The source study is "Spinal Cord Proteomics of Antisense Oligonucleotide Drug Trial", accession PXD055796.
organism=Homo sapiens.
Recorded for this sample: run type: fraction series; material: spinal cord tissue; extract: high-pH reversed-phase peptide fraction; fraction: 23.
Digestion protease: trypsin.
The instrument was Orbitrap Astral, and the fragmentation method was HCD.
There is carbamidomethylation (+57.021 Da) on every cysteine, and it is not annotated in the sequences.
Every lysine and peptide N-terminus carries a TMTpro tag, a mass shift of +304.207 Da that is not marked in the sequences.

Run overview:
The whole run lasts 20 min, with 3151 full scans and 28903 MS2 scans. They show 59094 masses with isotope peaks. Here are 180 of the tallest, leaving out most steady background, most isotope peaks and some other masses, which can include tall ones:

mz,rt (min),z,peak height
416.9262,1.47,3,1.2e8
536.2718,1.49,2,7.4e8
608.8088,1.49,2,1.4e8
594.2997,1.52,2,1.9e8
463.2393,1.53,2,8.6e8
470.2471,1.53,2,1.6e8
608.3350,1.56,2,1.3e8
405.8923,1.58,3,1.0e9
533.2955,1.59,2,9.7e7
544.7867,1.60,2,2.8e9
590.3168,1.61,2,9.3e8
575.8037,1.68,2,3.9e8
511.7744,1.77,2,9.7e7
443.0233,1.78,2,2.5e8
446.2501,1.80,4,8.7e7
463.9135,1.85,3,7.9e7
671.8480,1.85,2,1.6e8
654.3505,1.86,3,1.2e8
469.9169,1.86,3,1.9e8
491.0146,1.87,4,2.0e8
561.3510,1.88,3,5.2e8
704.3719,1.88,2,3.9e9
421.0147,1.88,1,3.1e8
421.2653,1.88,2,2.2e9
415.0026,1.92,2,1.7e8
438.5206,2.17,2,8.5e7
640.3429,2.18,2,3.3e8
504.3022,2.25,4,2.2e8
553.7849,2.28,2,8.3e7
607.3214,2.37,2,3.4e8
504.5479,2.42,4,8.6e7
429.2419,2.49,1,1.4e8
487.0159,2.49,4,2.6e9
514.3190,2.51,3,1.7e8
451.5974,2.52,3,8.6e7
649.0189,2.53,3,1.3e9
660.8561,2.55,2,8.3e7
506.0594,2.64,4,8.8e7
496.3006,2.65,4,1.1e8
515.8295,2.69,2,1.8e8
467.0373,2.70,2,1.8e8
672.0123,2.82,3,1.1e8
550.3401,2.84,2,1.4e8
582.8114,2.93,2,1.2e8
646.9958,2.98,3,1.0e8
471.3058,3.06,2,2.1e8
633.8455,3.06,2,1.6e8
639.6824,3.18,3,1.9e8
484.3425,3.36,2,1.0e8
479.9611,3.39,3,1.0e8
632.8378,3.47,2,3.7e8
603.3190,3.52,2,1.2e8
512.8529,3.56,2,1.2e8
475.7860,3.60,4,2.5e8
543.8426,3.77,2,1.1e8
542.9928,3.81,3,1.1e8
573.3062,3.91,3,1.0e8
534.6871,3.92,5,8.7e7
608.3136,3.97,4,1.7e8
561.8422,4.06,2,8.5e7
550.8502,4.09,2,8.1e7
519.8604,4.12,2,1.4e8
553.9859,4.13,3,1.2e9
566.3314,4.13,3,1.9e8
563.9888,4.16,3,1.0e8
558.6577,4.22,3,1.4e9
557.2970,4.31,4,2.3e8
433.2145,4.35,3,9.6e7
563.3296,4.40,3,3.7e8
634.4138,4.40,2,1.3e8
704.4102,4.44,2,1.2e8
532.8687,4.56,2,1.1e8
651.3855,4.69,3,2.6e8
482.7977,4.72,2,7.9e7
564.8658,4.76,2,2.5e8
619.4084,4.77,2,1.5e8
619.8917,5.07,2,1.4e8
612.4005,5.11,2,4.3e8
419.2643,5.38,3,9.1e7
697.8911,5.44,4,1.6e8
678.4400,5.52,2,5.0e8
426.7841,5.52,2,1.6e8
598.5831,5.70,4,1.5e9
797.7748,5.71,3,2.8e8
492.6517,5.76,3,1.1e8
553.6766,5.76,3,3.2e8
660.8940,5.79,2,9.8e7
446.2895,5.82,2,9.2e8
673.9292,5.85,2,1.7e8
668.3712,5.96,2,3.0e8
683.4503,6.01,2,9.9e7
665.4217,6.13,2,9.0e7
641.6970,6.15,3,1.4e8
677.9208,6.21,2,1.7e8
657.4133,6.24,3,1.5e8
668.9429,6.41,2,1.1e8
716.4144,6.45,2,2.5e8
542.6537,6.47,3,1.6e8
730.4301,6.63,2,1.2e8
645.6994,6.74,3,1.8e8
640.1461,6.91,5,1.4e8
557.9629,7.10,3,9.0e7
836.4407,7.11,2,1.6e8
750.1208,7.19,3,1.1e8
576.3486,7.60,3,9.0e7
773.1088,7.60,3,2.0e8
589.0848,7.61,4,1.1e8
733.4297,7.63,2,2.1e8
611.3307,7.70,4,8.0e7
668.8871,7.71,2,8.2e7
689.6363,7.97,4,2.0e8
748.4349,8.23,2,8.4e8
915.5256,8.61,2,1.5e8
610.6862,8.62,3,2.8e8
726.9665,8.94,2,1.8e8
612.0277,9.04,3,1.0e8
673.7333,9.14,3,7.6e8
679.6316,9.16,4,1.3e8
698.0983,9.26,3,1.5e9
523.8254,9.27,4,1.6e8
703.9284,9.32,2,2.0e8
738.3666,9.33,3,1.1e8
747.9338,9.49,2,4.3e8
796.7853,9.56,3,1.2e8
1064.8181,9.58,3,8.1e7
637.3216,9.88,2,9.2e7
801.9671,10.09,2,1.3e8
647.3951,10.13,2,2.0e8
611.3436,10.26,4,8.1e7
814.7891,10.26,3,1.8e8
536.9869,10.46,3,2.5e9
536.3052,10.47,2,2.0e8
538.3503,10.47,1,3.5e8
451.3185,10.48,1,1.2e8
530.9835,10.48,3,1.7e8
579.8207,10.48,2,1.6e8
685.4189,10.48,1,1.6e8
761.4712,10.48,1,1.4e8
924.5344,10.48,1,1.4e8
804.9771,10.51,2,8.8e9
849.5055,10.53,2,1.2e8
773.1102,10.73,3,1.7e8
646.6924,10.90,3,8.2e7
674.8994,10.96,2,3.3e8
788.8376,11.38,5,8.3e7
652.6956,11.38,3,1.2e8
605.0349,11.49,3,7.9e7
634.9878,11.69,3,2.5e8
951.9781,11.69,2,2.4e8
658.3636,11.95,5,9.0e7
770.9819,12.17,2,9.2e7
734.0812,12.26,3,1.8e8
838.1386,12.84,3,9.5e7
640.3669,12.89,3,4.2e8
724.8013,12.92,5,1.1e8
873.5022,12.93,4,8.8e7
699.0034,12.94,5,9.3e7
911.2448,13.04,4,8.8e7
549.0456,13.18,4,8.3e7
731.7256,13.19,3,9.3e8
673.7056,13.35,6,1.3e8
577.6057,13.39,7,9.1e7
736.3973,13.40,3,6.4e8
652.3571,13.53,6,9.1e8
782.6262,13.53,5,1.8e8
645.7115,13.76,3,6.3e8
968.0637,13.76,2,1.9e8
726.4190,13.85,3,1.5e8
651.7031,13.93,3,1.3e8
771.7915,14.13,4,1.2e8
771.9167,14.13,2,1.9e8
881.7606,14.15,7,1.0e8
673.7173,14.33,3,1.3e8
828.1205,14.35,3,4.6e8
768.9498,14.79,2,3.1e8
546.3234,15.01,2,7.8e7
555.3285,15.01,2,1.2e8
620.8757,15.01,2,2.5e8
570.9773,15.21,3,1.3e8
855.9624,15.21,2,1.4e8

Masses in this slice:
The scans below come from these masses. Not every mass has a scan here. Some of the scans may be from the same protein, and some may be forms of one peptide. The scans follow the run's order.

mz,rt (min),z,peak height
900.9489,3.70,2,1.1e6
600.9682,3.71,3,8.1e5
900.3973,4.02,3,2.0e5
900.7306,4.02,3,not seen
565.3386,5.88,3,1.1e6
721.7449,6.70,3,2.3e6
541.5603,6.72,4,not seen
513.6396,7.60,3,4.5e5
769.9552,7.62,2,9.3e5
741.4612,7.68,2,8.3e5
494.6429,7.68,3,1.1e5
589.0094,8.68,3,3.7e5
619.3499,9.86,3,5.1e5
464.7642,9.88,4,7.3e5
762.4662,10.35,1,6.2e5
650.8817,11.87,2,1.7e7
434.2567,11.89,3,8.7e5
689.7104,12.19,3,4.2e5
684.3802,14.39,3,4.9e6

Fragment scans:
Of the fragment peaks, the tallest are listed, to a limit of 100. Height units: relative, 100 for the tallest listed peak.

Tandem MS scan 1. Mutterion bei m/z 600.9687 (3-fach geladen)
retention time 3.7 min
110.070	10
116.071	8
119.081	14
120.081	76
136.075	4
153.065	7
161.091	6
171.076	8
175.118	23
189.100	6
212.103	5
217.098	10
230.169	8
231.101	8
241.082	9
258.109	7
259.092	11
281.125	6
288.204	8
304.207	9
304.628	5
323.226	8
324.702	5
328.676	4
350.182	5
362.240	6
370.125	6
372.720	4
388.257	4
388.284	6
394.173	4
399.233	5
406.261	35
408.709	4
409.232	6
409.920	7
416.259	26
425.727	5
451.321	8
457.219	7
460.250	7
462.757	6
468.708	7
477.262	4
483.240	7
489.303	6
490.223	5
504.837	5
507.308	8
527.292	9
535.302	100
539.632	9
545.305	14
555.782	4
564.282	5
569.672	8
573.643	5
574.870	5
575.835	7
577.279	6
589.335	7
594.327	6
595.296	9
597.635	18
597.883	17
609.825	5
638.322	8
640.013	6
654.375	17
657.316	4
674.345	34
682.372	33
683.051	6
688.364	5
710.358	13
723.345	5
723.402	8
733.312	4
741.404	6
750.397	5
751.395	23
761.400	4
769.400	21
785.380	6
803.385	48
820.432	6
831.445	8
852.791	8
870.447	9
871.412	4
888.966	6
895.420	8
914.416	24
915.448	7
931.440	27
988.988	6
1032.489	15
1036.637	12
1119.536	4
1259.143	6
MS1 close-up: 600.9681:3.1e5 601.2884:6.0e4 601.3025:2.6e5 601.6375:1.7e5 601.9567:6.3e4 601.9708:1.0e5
Sequence: TEFSTQEEEQLR
Estimated confidence: firm
Peak annotations:
* 120.081 = Imm-F
* 175.118 = y(1)+
* 241.082 = internal EE-H2O
* 258.109 = internal QE
* 259.092 = internal EE
* 288.204 = y(2)+
* 328.676 = y(5)-H2O++
* 399.233 = y(3)-NH3+
* 406.261 = b(1)+
* 416.259 = y(3)+
* 457.219 = y(7)-H2O++
* 507.308 = a(2)+
* 527.292 = y(4)-H2O+
* 535.302 = b(2)+
* 545.305 = y(4)+
* 595.296 = prec-NH3+++
* 654.375 = a(3)+
* 657.316 = y(5)-NH3+
* 674.345 = y(5)+
* 682.372 = b(3)+
* 741.404 = a(4)+
* 751.395 = b(4)-H2O+
* 769.400 = b(4)+
* 785.380 = y(6)-H2O+
* 803.385 = y(6)+
* 870.447 = b(5)+
* 914.416 = y(7)-NH3+
* 931.440 = y(7)+
* 1032.489 = y(8)+
* 1119.536 = y(9)+

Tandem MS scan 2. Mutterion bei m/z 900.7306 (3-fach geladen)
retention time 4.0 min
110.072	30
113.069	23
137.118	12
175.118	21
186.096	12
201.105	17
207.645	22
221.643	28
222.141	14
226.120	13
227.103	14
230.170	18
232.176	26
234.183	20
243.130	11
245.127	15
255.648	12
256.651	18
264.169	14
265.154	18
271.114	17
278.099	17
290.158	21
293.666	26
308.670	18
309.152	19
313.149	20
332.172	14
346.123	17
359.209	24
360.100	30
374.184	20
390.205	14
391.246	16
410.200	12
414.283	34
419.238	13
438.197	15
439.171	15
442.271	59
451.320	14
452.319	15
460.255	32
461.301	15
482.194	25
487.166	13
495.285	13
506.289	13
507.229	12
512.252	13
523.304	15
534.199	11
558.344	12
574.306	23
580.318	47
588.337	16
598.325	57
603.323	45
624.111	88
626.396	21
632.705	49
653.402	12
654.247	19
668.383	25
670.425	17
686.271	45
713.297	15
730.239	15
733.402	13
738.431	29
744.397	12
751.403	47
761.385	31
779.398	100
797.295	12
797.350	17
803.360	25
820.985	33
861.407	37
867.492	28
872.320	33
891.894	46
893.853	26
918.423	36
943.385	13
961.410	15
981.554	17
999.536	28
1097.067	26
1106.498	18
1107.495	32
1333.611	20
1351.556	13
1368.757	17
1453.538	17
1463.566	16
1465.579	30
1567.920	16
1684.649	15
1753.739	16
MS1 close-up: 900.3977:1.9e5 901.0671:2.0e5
Sequence: HSSYPAGTEDDEGMGEEPSPFR with an M+1 precursor
Estimated confidence: firm
Peak annotations:
* 110.072 = Imm-H
* 175.118 = y(1)+
* 221.643 = b(1)++
* 245.127 = y(4)-NH3++
* 265.154 = b(2)++
* 308.670 = b(3)++
* 346.123 = internal TED
* 360.100 = internal EDD
* 390.205 = b(4)++
* 414.283 = a(1)+
* 419.238 = y(3)+
* 442.271 = b(1)+
* 588.337 = a(3)+
* 598.325 = b(3)-H2O+
* 603.323 = y(5)+
* 751.403 = a(4)+
* 761.385 = b(4)-H2O+
* 779.398 = b(4)+
* 797.350 = b(12)++
* 861.407 = y(7)+
* 918.423 = y(8)+
* 1106.498 = y(10)+
* 1107.495 = y(10)+ 13C
* 1465.579 = y(13)+

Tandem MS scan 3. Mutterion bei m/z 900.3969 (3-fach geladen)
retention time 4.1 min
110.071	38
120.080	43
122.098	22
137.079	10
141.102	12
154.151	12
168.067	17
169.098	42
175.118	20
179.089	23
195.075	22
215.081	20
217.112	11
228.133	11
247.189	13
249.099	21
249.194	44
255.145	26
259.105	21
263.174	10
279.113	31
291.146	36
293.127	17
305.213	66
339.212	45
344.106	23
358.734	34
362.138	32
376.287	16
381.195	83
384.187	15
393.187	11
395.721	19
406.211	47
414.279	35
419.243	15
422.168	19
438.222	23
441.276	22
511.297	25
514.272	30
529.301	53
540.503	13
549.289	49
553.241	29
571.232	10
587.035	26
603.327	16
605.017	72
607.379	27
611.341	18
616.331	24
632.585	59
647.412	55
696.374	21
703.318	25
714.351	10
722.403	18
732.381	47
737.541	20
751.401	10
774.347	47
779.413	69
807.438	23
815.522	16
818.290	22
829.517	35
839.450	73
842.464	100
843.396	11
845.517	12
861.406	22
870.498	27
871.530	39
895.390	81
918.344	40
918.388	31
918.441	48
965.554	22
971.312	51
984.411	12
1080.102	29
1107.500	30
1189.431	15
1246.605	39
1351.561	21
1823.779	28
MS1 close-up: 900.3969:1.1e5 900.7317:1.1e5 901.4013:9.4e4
Sequence: HSSYPAGTEDDEGMGEEPSPFR
Estimated confidence: good
Peak annotations:
* 110.071 = Imm-H
* 120.080 = Imm-F
* 175.118 = y(1)+
* 305.213 = intact tag
* 381.195 = b(4)-H2O++
* 414.279 = a(1)+
* 419.243 = y(3)+
* 511.297 = b(2)-H2O+
* 529.301 = b(2)+
* 571.232 = internal PAGTED
* 603.327 = y(5)+
* 616.331 = b(3)+
* 714.351 = y(6)-H2O+
* 732.381 = y(6)+
* 751.401 = a(4)+
* 779.413 = b(4)+
* 843.396 = y(7)-H2O+
* 861.406 = y(7)+
* 918.441 = y(8)+
* 984.411 = b(16)++

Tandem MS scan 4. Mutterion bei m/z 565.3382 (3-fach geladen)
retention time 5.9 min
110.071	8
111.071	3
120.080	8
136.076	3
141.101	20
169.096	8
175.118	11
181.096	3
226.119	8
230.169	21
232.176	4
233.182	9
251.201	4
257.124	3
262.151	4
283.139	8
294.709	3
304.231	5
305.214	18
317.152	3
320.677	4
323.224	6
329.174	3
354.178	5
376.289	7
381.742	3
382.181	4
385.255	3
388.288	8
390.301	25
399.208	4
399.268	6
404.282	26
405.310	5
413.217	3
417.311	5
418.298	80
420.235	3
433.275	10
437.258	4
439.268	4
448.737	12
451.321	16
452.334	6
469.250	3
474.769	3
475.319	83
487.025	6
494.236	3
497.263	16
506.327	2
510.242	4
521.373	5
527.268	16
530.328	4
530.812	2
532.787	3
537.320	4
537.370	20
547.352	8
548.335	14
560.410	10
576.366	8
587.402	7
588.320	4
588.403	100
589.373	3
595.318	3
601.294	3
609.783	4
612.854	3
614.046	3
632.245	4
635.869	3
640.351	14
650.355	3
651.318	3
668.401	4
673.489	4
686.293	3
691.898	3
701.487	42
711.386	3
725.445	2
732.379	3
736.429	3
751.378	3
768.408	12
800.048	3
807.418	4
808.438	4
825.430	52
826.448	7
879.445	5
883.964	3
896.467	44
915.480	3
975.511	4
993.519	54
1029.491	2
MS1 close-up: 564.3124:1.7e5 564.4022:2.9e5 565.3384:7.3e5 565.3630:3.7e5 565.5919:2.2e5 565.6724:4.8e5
Sequence: VALLPAGGALQHSR
Estimated confidence: firm
Peak annotations:
* 110.071 = Imm-H
* 141.101 = internal PA-CO
* 169.096 = internal PA
* 175.118 = y(1)+
* 226.119 = internal PAG
* 257.124 = internal AGGA
* 262.151 = y(2)+
* 283.139 = internal PAGG
* 305.214 = intact tag
* 320.677 = y(5)++
* 354.178 = internal PAGGA
* 376.289 = a(1)+
* 382.181 = y(3)-NH3+
* 399.208 = y(3)+
* 404.282 = b(1)+
* 413.217 = y(8)++
* 448.737 = y(9)++
* 475.319 = b(2)+
* 497.263 = y(10)++
* 510.242 = y(4)-NH3+
* 527.268 = y(4)+
* 560.410 = a(3)+
* 588.403 = b(3)+
* 640.351 = y(5)+
* 673.489 = a(4)+
* 701.487 = b(4)+
* 711.386 = y(6)+
* 751.378 = y(7)-NH3+
* 768.408 = y(7)+
* 807.418 = y(8)-H2O+
* 825.430 = y(8)+
* 879.445 = y(9)-NH3+
* 896.467 = y(9)+
* 975.511 = y(10)-H2O+
* 993.519 = y(10)+

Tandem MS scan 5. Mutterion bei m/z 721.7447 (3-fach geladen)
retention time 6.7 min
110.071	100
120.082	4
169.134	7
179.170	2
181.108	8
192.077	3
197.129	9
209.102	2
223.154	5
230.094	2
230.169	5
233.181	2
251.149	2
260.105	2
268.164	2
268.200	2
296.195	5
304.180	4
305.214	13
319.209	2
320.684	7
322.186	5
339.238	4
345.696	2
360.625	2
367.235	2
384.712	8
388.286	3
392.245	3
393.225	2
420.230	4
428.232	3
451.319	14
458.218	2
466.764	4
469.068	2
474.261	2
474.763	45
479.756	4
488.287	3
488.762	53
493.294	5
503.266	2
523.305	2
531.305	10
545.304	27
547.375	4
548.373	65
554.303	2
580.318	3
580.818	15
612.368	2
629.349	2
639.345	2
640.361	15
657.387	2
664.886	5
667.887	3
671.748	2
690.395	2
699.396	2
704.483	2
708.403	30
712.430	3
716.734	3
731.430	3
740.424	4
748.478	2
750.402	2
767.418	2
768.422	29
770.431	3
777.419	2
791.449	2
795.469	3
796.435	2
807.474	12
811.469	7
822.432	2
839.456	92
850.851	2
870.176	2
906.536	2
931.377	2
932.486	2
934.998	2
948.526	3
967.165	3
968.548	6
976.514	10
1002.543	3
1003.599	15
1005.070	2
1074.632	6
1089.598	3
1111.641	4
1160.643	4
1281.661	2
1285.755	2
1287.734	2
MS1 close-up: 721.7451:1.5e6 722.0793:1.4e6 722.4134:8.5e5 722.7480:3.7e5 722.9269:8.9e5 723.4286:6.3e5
Sequence: STFQAHLAPVVCPK
Estimated confidence: firm
Peak annotations:
* 110.071 = Imm-H
* 120.082 = Imm-F
* 169.134 = internal PV-CO
* 181.108 = internal AH-CO
* 197.129 = internal PV
* 209.102 = internal AH
* 223.154 = internal HL-CO
* 251.149 = internal HL
* 260.105 = internal VC
* 268.164 = internal APV
* 296.195 = internal PVV
* 305.214 = intact tag
* 322.186 = internal AHL
* 367.235 = internal APVV
* 392.245 = b(1)+
* 393.225 = internal AHLA
* 451.319 = y(1)+
* 479.756 = b(6)-H2O++
* 488.762 = b(6)++
* 493.294 = b(2)+
* 545.304 = b(7)++
* 548.373 = y(2)+
* 580.818 = b(8)++
* 612.368 = a(3)+
* 629.349 = b(9)++
* 640.361 = b(3)+
* 690.395 = y(3)-H2O+
* 708.403 = y(3)+
* 740.424 = a(4)+
* 750.402 = b(4)-H2O+
* 768.422 = b(4)+
* 807.474 = y(4)+
* 822.432 = b(5)-NH3+
* 839.456 = b(5)+
* 906.536 = y(5)+
* 948.526 = a(6)+
* 976.514 = b(6)+
* 1003.599 = y(6)+
* 1074.632 = y(7)+
* 1089.598 = b(7)+
* 1160.643 = b(8)+

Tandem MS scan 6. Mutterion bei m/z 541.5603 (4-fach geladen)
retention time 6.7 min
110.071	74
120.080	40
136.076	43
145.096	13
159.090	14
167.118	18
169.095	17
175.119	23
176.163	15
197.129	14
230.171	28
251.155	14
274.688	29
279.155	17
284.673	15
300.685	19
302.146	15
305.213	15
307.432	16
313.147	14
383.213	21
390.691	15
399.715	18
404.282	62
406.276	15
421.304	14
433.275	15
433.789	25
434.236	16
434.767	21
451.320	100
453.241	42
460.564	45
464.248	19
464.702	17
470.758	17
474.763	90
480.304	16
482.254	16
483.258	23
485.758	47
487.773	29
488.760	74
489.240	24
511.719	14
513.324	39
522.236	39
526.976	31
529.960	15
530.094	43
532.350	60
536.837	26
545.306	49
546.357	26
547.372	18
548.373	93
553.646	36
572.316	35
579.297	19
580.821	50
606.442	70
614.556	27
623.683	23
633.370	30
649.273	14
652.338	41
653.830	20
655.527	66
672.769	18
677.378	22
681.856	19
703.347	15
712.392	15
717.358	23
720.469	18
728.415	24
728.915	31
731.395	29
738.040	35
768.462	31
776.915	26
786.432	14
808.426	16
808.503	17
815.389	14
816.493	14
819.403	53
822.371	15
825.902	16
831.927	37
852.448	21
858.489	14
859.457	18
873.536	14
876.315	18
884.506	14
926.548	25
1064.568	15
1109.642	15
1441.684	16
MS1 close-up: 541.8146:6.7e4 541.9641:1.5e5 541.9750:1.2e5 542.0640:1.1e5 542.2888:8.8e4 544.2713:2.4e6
The same neutral mass as scan 5, in a different charge state and at about the same time. Shared peaks include scan 5's b(6)++, b(7)++, b(8)++, y(1)+ and y(2)+.
Sequence: STFQAHLAPVVCPK
Estimated confidence: good
Peak annotations:
* 110.071 = Imm-H
* 120.080 = Imm-F
* 274.688 = y(2)++
* 305.213 = intact tag
* 451.320 = y(1)+
* 488.760 = b(6)++
* 545.306 = b(7)++
* 548.373 = y(2)+
* 572.316 = b(8)-NH3++
* 580.821 = b(8)++
* 728.415 = b(11)++
* 728.915 = b(11)++ 13C
* 808.426 = b(12)++

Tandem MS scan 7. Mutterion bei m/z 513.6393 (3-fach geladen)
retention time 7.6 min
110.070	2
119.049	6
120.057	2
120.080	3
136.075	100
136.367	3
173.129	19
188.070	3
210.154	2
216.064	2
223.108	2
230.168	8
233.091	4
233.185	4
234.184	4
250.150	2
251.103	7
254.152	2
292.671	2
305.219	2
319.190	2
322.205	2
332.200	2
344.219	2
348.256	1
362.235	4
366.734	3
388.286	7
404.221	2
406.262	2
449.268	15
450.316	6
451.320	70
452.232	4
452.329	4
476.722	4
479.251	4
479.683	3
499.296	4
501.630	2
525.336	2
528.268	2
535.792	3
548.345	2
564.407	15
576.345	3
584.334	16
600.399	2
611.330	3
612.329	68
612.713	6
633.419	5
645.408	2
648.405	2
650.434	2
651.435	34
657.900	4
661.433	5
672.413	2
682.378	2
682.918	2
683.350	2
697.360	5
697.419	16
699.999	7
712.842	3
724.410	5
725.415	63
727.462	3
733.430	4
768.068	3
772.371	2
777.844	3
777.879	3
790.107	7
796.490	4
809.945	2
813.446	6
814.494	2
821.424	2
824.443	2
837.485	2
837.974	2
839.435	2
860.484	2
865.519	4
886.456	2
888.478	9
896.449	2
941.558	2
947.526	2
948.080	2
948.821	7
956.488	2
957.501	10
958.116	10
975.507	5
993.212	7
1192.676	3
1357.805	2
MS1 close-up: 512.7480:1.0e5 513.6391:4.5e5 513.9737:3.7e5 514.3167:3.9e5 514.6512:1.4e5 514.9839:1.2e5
Sequence: GSYLYSLK
Estimated confidence: firm
Peak annotations:
* 136.075 = Imm-Y
* 223.108 = internal SY-CO
* 233.091 = internal SY-H2O
* 251.103 = internal SY
* 362.235 = b(1)+
* 449.268 = b(2)+
* 451.320 = y(1)+
* 564.407 = y(2)+
* 584.334 = a(3)+
* 612.329 = b(3)+
* 633.419 = y(3)-H2O+
* 651.435 = y(3)+
* 697.419 = a(4)+
* 725.415 = b(4)+
* 796.490 = y(4)-H2O+
* 814.494 = y(4)+
* 860.484 = a(5)+
* 888.478 = b(5)+
* 957.501 = b(6)-H2O+
* 975.507 = b(6)+

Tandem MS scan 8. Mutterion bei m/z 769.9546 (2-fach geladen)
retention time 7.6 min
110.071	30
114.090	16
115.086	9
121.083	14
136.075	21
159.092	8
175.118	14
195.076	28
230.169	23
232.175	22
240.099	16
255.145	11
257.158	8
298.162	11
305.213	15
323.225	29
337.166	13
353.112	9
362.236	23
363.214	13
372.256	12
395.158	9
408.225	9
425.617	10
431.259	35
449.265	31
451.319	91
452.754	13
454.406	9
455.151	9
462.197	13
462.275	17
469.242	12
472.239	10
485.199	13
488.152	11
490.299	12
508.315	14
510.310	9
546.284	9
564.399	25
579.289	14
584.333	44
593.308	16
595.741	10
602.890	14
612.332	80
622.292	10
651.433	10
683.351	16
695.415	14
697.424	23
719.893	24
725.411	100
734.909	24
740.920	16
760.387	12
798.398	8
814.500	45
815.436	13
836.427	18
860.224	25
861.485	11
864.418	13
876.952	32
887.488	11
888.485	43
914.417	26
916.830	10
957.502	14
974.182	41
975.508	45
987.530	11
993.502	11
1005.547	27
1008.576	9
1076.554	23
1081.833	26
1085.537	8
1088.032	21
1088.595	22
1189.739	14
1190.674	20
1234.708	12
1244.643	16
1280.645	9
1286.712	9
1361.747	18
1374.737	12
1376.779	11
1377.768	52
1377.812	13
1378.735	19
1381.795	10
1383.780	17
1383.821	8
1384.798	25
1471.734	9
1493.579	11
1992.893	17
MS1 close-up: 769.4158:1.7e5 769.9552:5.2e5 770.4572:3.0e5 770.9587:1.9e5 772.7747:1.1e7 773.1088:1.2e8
The same neutral mass as scan 7, at another charge and at about the same time. Recurring here: scan 7's b(3)+, b(4)+, b(5)+, b(6)+, y(1)+, y(2)+, y(3)+ and y(4)+.
Sequence: GSYLYSLK
Estimated confidence: firm
Peak annotations:
* 136.075 = Imm-Y
* 305.213 = intact tag
* 362.236 = b(1)+
* 431.259 = b(2)-H2O+
* 449.265 = b(2)+
* 451.319 = y(1)+
* 564.399 = y(2)+
* 584.333 = a(3)+
* 612.332 = b(3)+
* 651.433 = y(3)+
* 725.411 = b(4)+
* 814.500 = y(4)+
* 888.485 = b(5)+
* 957.502 = b(6)-H2O+
* 975.508 = b(6)+
* 1088.595 = b(7)+

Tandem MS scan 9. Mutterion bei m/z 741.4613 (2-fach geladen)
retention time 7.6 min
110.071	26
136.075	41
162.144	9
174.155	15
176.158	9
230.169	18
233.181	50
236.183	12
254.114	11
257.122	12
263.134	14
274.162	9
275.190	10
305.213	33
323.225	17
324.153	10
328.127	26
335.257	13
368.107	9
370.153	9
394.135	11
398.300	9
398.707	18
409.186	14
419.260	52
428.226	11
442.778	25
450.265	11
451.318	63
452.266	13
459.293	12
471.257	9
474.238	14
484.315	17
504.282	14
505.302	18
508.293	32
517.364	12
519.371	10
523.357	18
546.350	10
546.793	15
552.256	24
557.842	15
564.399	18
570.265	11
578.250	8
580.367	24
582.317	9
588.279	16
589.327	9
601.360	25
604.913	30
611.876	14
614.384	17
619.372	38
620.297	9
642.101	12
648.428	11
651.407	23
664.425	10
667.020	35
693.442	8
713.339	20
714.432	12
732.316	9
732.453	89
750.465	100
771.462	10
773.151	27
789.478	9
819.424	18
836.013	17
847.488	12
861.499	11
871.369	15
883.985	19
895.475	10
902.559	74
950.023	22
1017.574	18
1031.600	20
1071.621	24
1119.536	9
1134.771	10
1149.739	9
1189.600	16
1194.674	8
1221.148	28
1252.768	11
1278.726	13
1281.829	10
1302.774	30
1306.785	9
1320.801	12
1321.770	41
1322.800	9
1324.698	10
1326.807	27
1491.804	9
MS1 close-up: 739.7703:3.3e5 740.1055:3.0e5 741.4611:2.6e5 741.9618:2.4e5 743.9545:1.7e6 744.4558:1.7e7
Sequence: NSLLGLEK
Estimated confidence: firm
Peak annotations:
* 305.213 = intact tag
* 419.260 = b(1)+
* 451.318 = y(1)+
* 601.360 = b(3)-H2O+
* 619.372 = b(3)+
* 693.442 = y(3)+
* 732.453 = b(4)+
* 750.465 = y(4)+
* 771.462 = b(5)-H2O+
* 789.478 = b(5)+
* 902.559 = b(6)+
* 1031.600 = b(7)+

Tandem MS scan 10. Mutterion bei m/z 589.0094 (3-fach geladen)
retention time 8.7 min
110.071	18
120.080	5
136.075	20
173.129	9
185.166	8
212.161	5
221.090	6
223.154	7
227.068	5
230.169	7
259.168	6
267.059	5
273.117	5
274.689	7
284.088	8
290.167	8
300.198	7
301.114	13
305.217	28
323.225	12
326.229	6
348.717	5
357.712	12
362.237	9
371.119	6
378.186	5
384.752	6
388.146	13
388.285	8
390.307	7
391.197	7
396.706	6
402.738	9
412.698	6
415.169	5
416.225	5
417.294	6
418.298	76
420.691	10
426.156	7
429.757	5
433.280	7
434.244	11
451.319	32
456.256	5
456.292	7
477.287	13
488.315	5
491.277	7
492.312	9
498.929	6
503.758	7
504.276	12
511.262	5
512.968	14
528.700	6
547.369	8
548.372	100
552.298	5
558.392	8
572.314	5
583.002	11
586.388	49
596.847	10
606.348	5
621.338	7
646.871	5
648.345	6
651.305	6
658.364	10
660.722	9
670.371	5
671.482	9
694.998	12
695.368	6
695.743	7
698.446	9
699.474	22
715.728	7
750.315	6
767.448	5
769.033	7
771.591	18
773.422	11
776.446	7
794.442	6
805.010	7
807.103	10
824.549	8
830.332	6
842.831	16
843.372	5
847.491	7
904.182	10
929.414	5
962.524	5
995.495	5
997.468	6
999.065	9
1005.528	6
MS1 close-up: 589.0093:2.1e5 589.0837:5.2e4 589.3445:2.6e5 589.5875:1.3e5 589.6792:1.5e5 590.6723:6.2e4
Sequence: LPALSGQDMPK
Estimated confidence: firm
Peak annotations:
* 273.117 = internal SGQ
* 274.689 = y(2)++
* 301.114 = internal GQD
* 388.146 = internal SGQD
* 390.307 = a(1)+
* 418.298 = b(1)+
* 451.319 = y(1)+
* 548.372 = y(2)+
* 558.392 = a(3)+
* 583.002 = prec-H2O+++
* 586.388 = b(3)+
* 699.474 = b(4)+
* 794.442 = y(4)+

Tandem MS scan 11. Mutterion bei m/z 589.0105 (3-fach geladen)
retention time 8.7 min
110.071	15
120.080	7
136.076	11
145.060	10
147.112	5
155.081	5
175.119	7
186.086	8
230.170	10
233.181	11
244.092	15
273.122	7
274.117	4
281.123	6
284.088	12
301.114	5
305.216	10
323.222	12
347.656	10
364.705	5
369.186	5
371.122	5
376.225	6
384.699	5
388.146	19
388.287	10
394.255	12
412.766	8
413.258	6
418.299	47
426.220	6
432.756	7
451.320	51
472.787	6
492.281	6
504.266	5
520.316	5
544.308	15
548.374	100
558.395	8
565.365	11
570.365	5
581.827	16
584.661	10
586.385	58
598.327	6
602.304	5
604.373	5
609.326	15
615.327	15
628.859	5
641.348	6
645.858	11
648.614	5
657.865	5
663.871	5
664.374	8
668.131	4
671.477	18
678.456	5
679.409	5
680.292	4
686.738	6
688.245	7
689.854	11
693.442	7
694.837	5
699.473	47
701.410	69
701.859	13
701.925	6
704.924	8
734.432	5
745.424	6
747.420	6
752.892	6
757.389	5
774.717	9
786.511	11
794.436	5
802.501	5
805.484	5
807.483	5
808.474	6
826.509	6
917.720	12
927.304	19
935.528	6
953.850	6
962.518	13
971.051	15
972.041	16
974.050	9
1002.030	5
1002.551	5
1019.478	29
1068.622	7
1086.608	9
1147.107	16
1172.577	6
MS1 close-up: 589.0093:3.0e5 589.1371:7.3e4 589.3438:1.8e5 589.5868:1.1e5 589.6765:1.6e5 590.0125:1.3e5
Same precursor as scan 10 and at about the same time. Recurring here: scan 10's b(1)+, b(3)+, b(4)+, y(1)+, y(2)+ and y(4)+.
Sequence: LPALSGQDMPK
Estimated confidence: firm
Peak annotations:
* 273.122 = internal SGQ
* 301.114 = internal GQD
* 305.216 = intact tag
* 388.146 = internal SGQD
* 418.299 = b(1)+
* 451.320 = y(1)+
* 548.374 = y(2)+
* 558.395 = a(3)+
* 586.385 = b(3)+
* 671.477 = a(4)+
* 679.409 = y(3)+
* 699.473 = b(4)+
* 786.511 = b(5)+
* 794.436 = y(4)+
* 1086.608 = b(8)+

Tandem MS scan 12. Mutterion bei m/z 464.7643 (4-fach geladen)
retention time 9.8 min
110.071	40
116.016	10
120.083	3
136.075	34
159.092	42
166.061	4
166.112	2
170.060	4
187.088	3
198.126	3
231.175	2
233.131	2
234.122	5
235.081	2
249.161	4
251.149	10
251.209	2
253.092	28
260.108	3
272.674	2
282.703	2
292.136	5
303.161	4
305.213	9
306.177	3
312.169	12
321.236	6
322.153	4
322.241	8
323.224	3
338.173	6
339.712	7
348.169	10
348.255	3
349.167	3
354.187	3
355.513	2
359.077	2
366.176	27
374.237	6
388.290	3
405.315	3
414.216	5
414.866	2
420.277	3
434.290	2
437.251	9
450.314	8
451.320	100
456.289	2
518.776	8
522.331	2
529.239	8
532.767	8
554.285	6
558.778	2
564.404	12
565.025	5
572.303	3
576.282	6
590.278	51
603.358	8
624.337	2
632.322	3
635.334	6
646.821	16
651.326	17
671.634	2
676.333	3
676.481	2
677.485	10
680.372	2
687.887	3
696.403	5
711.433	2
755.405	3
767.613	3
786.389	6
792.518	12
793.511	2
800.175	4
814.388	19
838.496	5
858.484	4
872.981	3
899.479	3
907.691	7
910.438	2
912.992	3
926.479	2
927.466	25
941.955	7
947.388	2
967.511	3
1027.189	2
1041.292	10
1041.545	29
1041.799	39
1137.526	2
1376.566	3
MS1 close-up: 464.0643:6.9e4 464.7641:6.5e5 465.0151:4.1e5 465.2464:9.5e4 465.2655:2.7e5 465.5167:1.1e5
Sequence: CWYIHDLLK
Estimated confidence: firm
Peak annotations:
* 110.071 = Imm-H
* 136.075 = Imm-Y
* 159.092 = Imm-W
* 251.149 = internal IH
* 253.092 = internal HD
* 282.703 = y(2)++
* 305.213 = intact tag
* 366.176 = internal IHD
* 434.290 = y(1)-NH3+
* 437.251 = a(1)+
* 451.320 = y(1)+
* 456.289 = y(5)-H2O++
* 529.239 = internal YIHD
* 532.767 = b(5)++
* 564.404 = y(2)+
* 590.278 = b(6)++
* 603.358 = y(7)++
* 646.821 = b(7)++
* 651.326 = b(2)+
* 677.485 = y(3)+
* 687.887 = y(8)-NH3++
* 696.403 = y(8)++
* 786.389 = a(3)+
* 792.518 = y(4)+
* 814.388 = b(3)+
* 899.479 = a(4)+
* 927.466 = b(4)+

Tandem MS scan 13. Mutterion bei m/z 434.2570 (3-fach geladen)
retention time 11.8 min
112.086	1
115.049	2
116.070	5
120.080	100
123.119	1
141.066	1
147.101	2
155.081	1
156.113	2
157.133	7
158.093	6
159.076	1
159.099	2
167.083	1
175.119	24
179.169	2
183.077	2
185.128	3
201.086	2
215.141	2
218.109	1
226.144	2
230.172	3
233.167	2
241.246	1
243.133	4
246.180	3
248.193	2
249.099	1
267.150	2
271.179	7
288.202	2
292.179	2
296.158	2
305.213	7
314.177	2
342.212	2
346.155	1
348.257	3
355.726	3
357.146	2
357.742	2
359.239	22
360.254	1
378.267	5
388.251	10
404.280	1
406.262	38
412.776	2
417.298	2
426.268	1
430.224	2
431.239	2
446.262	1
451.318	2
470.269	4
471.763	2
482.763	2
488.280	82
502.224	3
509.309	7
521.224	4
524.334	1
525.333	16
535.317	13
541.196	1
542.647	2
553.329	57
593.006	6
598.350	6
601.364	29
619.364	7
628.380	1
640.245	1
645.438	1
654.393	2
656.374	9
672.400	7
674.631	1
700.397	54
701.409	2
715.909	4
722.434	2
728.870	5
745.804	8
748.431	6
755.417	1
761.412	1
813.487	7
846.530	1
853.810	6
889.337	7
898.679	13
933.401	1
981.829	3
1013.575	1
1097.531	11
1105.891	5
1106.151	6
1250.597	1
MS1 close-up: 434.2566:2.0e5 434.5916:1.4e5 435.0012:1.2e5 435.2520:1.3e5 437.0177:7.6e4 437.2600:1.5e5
Sequence: TFFLEALR
Estimated confidence: firm
Peak annotations:
* 112.086 = Imm-R-NH3
* 120.080 = Imm-F
* 157.133 = internal AL-CO
* 158.093 = y(1)-NH3+
* 175.119 = y(1)+
* 183.077 = internal EA-H2O
* 185.128 = internal AL
* 201.086 = internal EA
* 243.133 = internal LE
* 271.179 = y(2)-NH3+
* 288.202 = y(2)+
* 292.179 = y(5)-H2O++
* 305.213 = intact tag
* 342.212 = y(3)-NH3+
* 359.239 = y(3)+
* 378.267 = a(1)+
* 406.262 = b(1)+
* 470.269 = y(4)-H2O+
* 488.280 = y(4)+
* 525.333 = a(2)+
* 535.317 = b(2)-H2O+
* 553.329 = b(2)+
* 601.364 = y(5)+
* 672.400 = a(3)+
* 700.397 = b(3)+
* 748.431 = y(6)+
* 813.487 = b(4)+

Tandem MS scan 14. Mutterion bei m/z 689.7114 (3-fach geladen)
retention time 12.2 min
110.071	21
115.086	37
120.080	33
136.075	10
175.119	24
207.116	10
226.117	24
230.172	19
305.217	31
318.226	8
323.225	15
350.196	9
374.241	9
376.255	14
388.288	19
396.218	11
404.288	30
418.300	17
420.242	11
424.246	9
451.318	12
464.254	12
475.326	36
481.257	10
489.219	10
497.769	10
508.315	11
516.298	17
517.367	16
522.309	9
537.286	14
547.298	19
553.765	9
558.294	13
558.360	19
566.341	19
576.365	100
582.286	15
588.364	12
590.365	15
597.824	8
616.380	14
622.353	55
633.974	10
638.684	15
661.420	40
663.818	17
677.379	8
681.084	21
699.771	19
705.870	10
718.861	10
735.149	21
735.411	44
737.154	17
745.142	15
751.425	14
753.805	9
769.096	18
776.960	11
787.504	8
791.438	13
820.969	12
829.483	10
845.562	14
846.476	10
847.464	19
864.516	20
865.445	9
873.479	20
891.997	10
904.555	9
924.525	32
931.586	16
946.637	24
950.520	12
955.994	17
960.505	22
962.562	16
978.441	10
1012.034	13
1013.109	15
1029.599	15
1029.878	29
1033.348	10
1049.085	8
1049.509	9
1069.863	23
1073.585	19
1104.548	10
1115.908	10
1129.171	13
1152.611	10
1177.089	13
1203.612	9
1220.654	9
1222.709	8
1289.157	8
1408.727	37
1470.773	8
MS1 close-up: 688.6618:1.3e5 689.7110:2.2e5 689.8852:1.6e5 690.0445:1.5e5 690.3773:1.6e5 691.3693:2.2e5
Sequence: LGM(+15.99)PQFLSGEAQSLLR
Estimated confidence: firm
Peak annotations:
* 120.080 = Imm-F
* 175.119 = y(1)+
* 418.300 = b(1)+
* 475.326 = b(2)+
* 558.360 = b(3)-CH4SO+
* 616.380 = y(5)+
* 622.353 = b(3)+
* 847.464 = b(5)+
* 873.479 = y(8)+
* 960.505 = y(9)+
* 1073.585 = y(10)+
* 1220.654 = y(11)+

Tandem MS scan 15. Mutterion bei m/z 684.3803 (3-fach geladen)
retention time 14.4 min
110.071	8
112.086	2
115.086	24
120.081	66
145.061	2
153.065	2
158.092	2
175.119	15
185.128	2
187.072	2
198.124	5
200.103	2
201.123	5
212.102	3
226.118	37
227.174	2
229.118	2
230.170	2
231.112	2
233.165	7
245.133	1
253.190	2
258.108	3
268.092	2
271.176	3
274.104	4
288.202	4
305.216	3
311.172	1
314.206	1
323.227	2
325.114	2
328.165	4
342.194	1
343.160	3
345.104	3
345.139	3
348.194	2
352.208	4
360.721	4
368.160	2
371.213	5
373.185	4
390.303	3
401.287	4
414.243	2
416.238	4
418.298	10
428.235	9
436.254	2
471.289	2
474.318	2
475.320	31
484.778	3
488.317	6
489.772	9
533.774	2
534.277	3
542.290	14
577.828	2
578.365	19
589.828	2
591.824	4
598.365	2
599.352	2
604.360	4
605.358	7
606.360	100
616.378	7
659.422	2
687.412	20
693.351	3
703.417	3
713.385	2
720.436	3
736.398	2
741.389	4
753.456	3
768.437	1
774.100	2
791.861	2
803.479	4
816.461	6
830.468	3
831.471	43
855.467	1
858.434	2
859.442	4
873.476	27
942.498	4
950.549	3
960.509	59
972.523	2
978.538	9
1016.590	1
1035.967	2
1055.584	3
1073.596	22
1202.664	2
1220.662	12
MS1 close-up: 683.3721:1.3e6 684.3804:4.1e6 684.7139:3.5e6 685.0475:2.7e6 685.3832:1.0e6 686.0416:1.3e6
Relative to scan 14, the neutral mass is about 15.99 Da lighter. Recurring here: that scan's b(1)+, b(2)+, y(1)+, y(5)+, y(8)+, y(9)+, y(10)+ and y(11)+. Shifted by that mass: scan 14's b(3)+ to 606.360, b(5)+ to 831.471.
Sequence: LGMPQFLSGEAQSLLR
Estimated confidence: firm
Peak annotations:
* 112.086 = Imm-R-NH3
* 120.081 = Imm-F
* 145.061 = internal SG
* 158.092 = y(1)-NH3+
* 175.119 = y(1)+
* 187.072 = internal GE
* 198.124 = internal PQ-CO
* 200.103 = internal AQ
* 201.123 = internal LS
* 226.118 = internal PQ
* 227.174 = internal LL
* 258.108 = internal GEA
* 271.176 = y(2)-NH3+
* 274.104 = internal SGE
* 288.202 = y(2)+
* 305.216 = intact tag
* 314.206 = internal SLL
* 345.139 = internal SGEA
* 348.194 = internal FLS
* 373.185 = internal PQF
* 390.303 = a(1)+
* 401.287 = y(3)+
* 418.298 = b(1)+
* 428.235 = y(8)-H2O++
* 471.289 = y(4)-NH3+
* 475.320 = b(2)+
* 488.317 = y(4)+
* 578.365 = a(3)+
* 598.365 = y(5)-H2O+
* 599.352 = y(5)-NH3+
* 606.360 = b(3)+
* 616.378 = y(5)+
* 687.412 = y(6)+
* 703.417 = b(4)+
* 803.479 = a(5)+
* 816.461 = y(7)+
* 831.471 = b(5)+
* 855.467 = y(8)-H2O+
* 873.476 = y(8)+
* 942.498 = y(9)-H2O+
* 950.549 = a(6)+
* 960.509 = y(9)+
* 978.538 = b(6)+
* 1055.584 = y(10)-H2O+
* 1073.596 = y(10)+
* 1220.662 = y(11)+

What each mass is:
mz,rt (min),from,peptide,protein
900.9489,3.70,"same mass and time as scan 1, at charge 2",TEFSTQEEEQLR,PHYHD1
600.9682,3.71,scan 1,TEFSTQEEEQLR,PHYHD1
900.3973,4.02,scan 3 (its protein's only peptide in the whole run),HSSYPAGTEDDEGMGEEPSPFR,BAD (rests on one peptide)
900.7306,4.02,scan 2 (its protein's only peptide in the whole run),HSSYPAGTEDDEGMGEEPSPFR with an M+1 precursor,BAD (rests on one peptide)
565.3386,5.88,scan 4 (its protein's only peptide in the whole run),VALLPAGGALQHSR,IRS2 (rests on one peptide)
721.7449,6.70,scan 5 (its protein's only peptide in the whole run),STFQAHLAPVVCPK,IMPACT (rests on one peptide)
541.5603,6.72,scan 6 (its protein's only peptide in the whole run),STFQAHLAPVVCPK,IMPACT (rests on one peptide)
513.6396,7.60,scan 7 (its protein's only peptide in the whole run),GSYLYSLK,FA2H (rests on one peptide)
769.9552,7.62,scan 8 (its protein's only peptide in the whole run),GSYLYSLK,FA2H (rests on one peptide)
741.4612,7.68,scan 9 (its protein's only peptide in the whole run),NSLLGLEK,BTN3A2 (or a close relative) (rests on one peptide)
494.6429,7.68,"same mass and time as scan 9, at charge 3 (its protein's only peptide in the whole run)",NSLLGLEK,BTN3A2 (or a close relative) (rests on one peptide)
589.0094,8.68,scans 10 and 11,LPALSGQDMPK,MAP7D2
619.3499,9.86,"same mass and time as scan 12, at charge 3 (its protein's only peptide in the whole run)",CWYIHDLLK,UFC1 (rests on one peptide)
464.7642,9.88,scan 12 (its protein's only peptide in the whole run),CWYIHDLLK,UFC1 (rests on one peptide)
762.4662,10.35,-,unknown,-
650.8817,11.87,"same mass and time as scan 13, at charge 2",TFFLEALR,HDHD2
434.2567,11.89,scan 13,TFFLEALR,HDHD2
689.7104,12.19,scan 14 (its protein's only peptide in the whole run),LGM(+15.99)PQFLSGEAQSLLR,RPS6KA2 (rests on one peptide)
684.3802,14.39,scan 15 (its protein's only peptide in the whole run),LGMPQFLSGEAQSLLR,RPS6KA2 (rests on one peptide)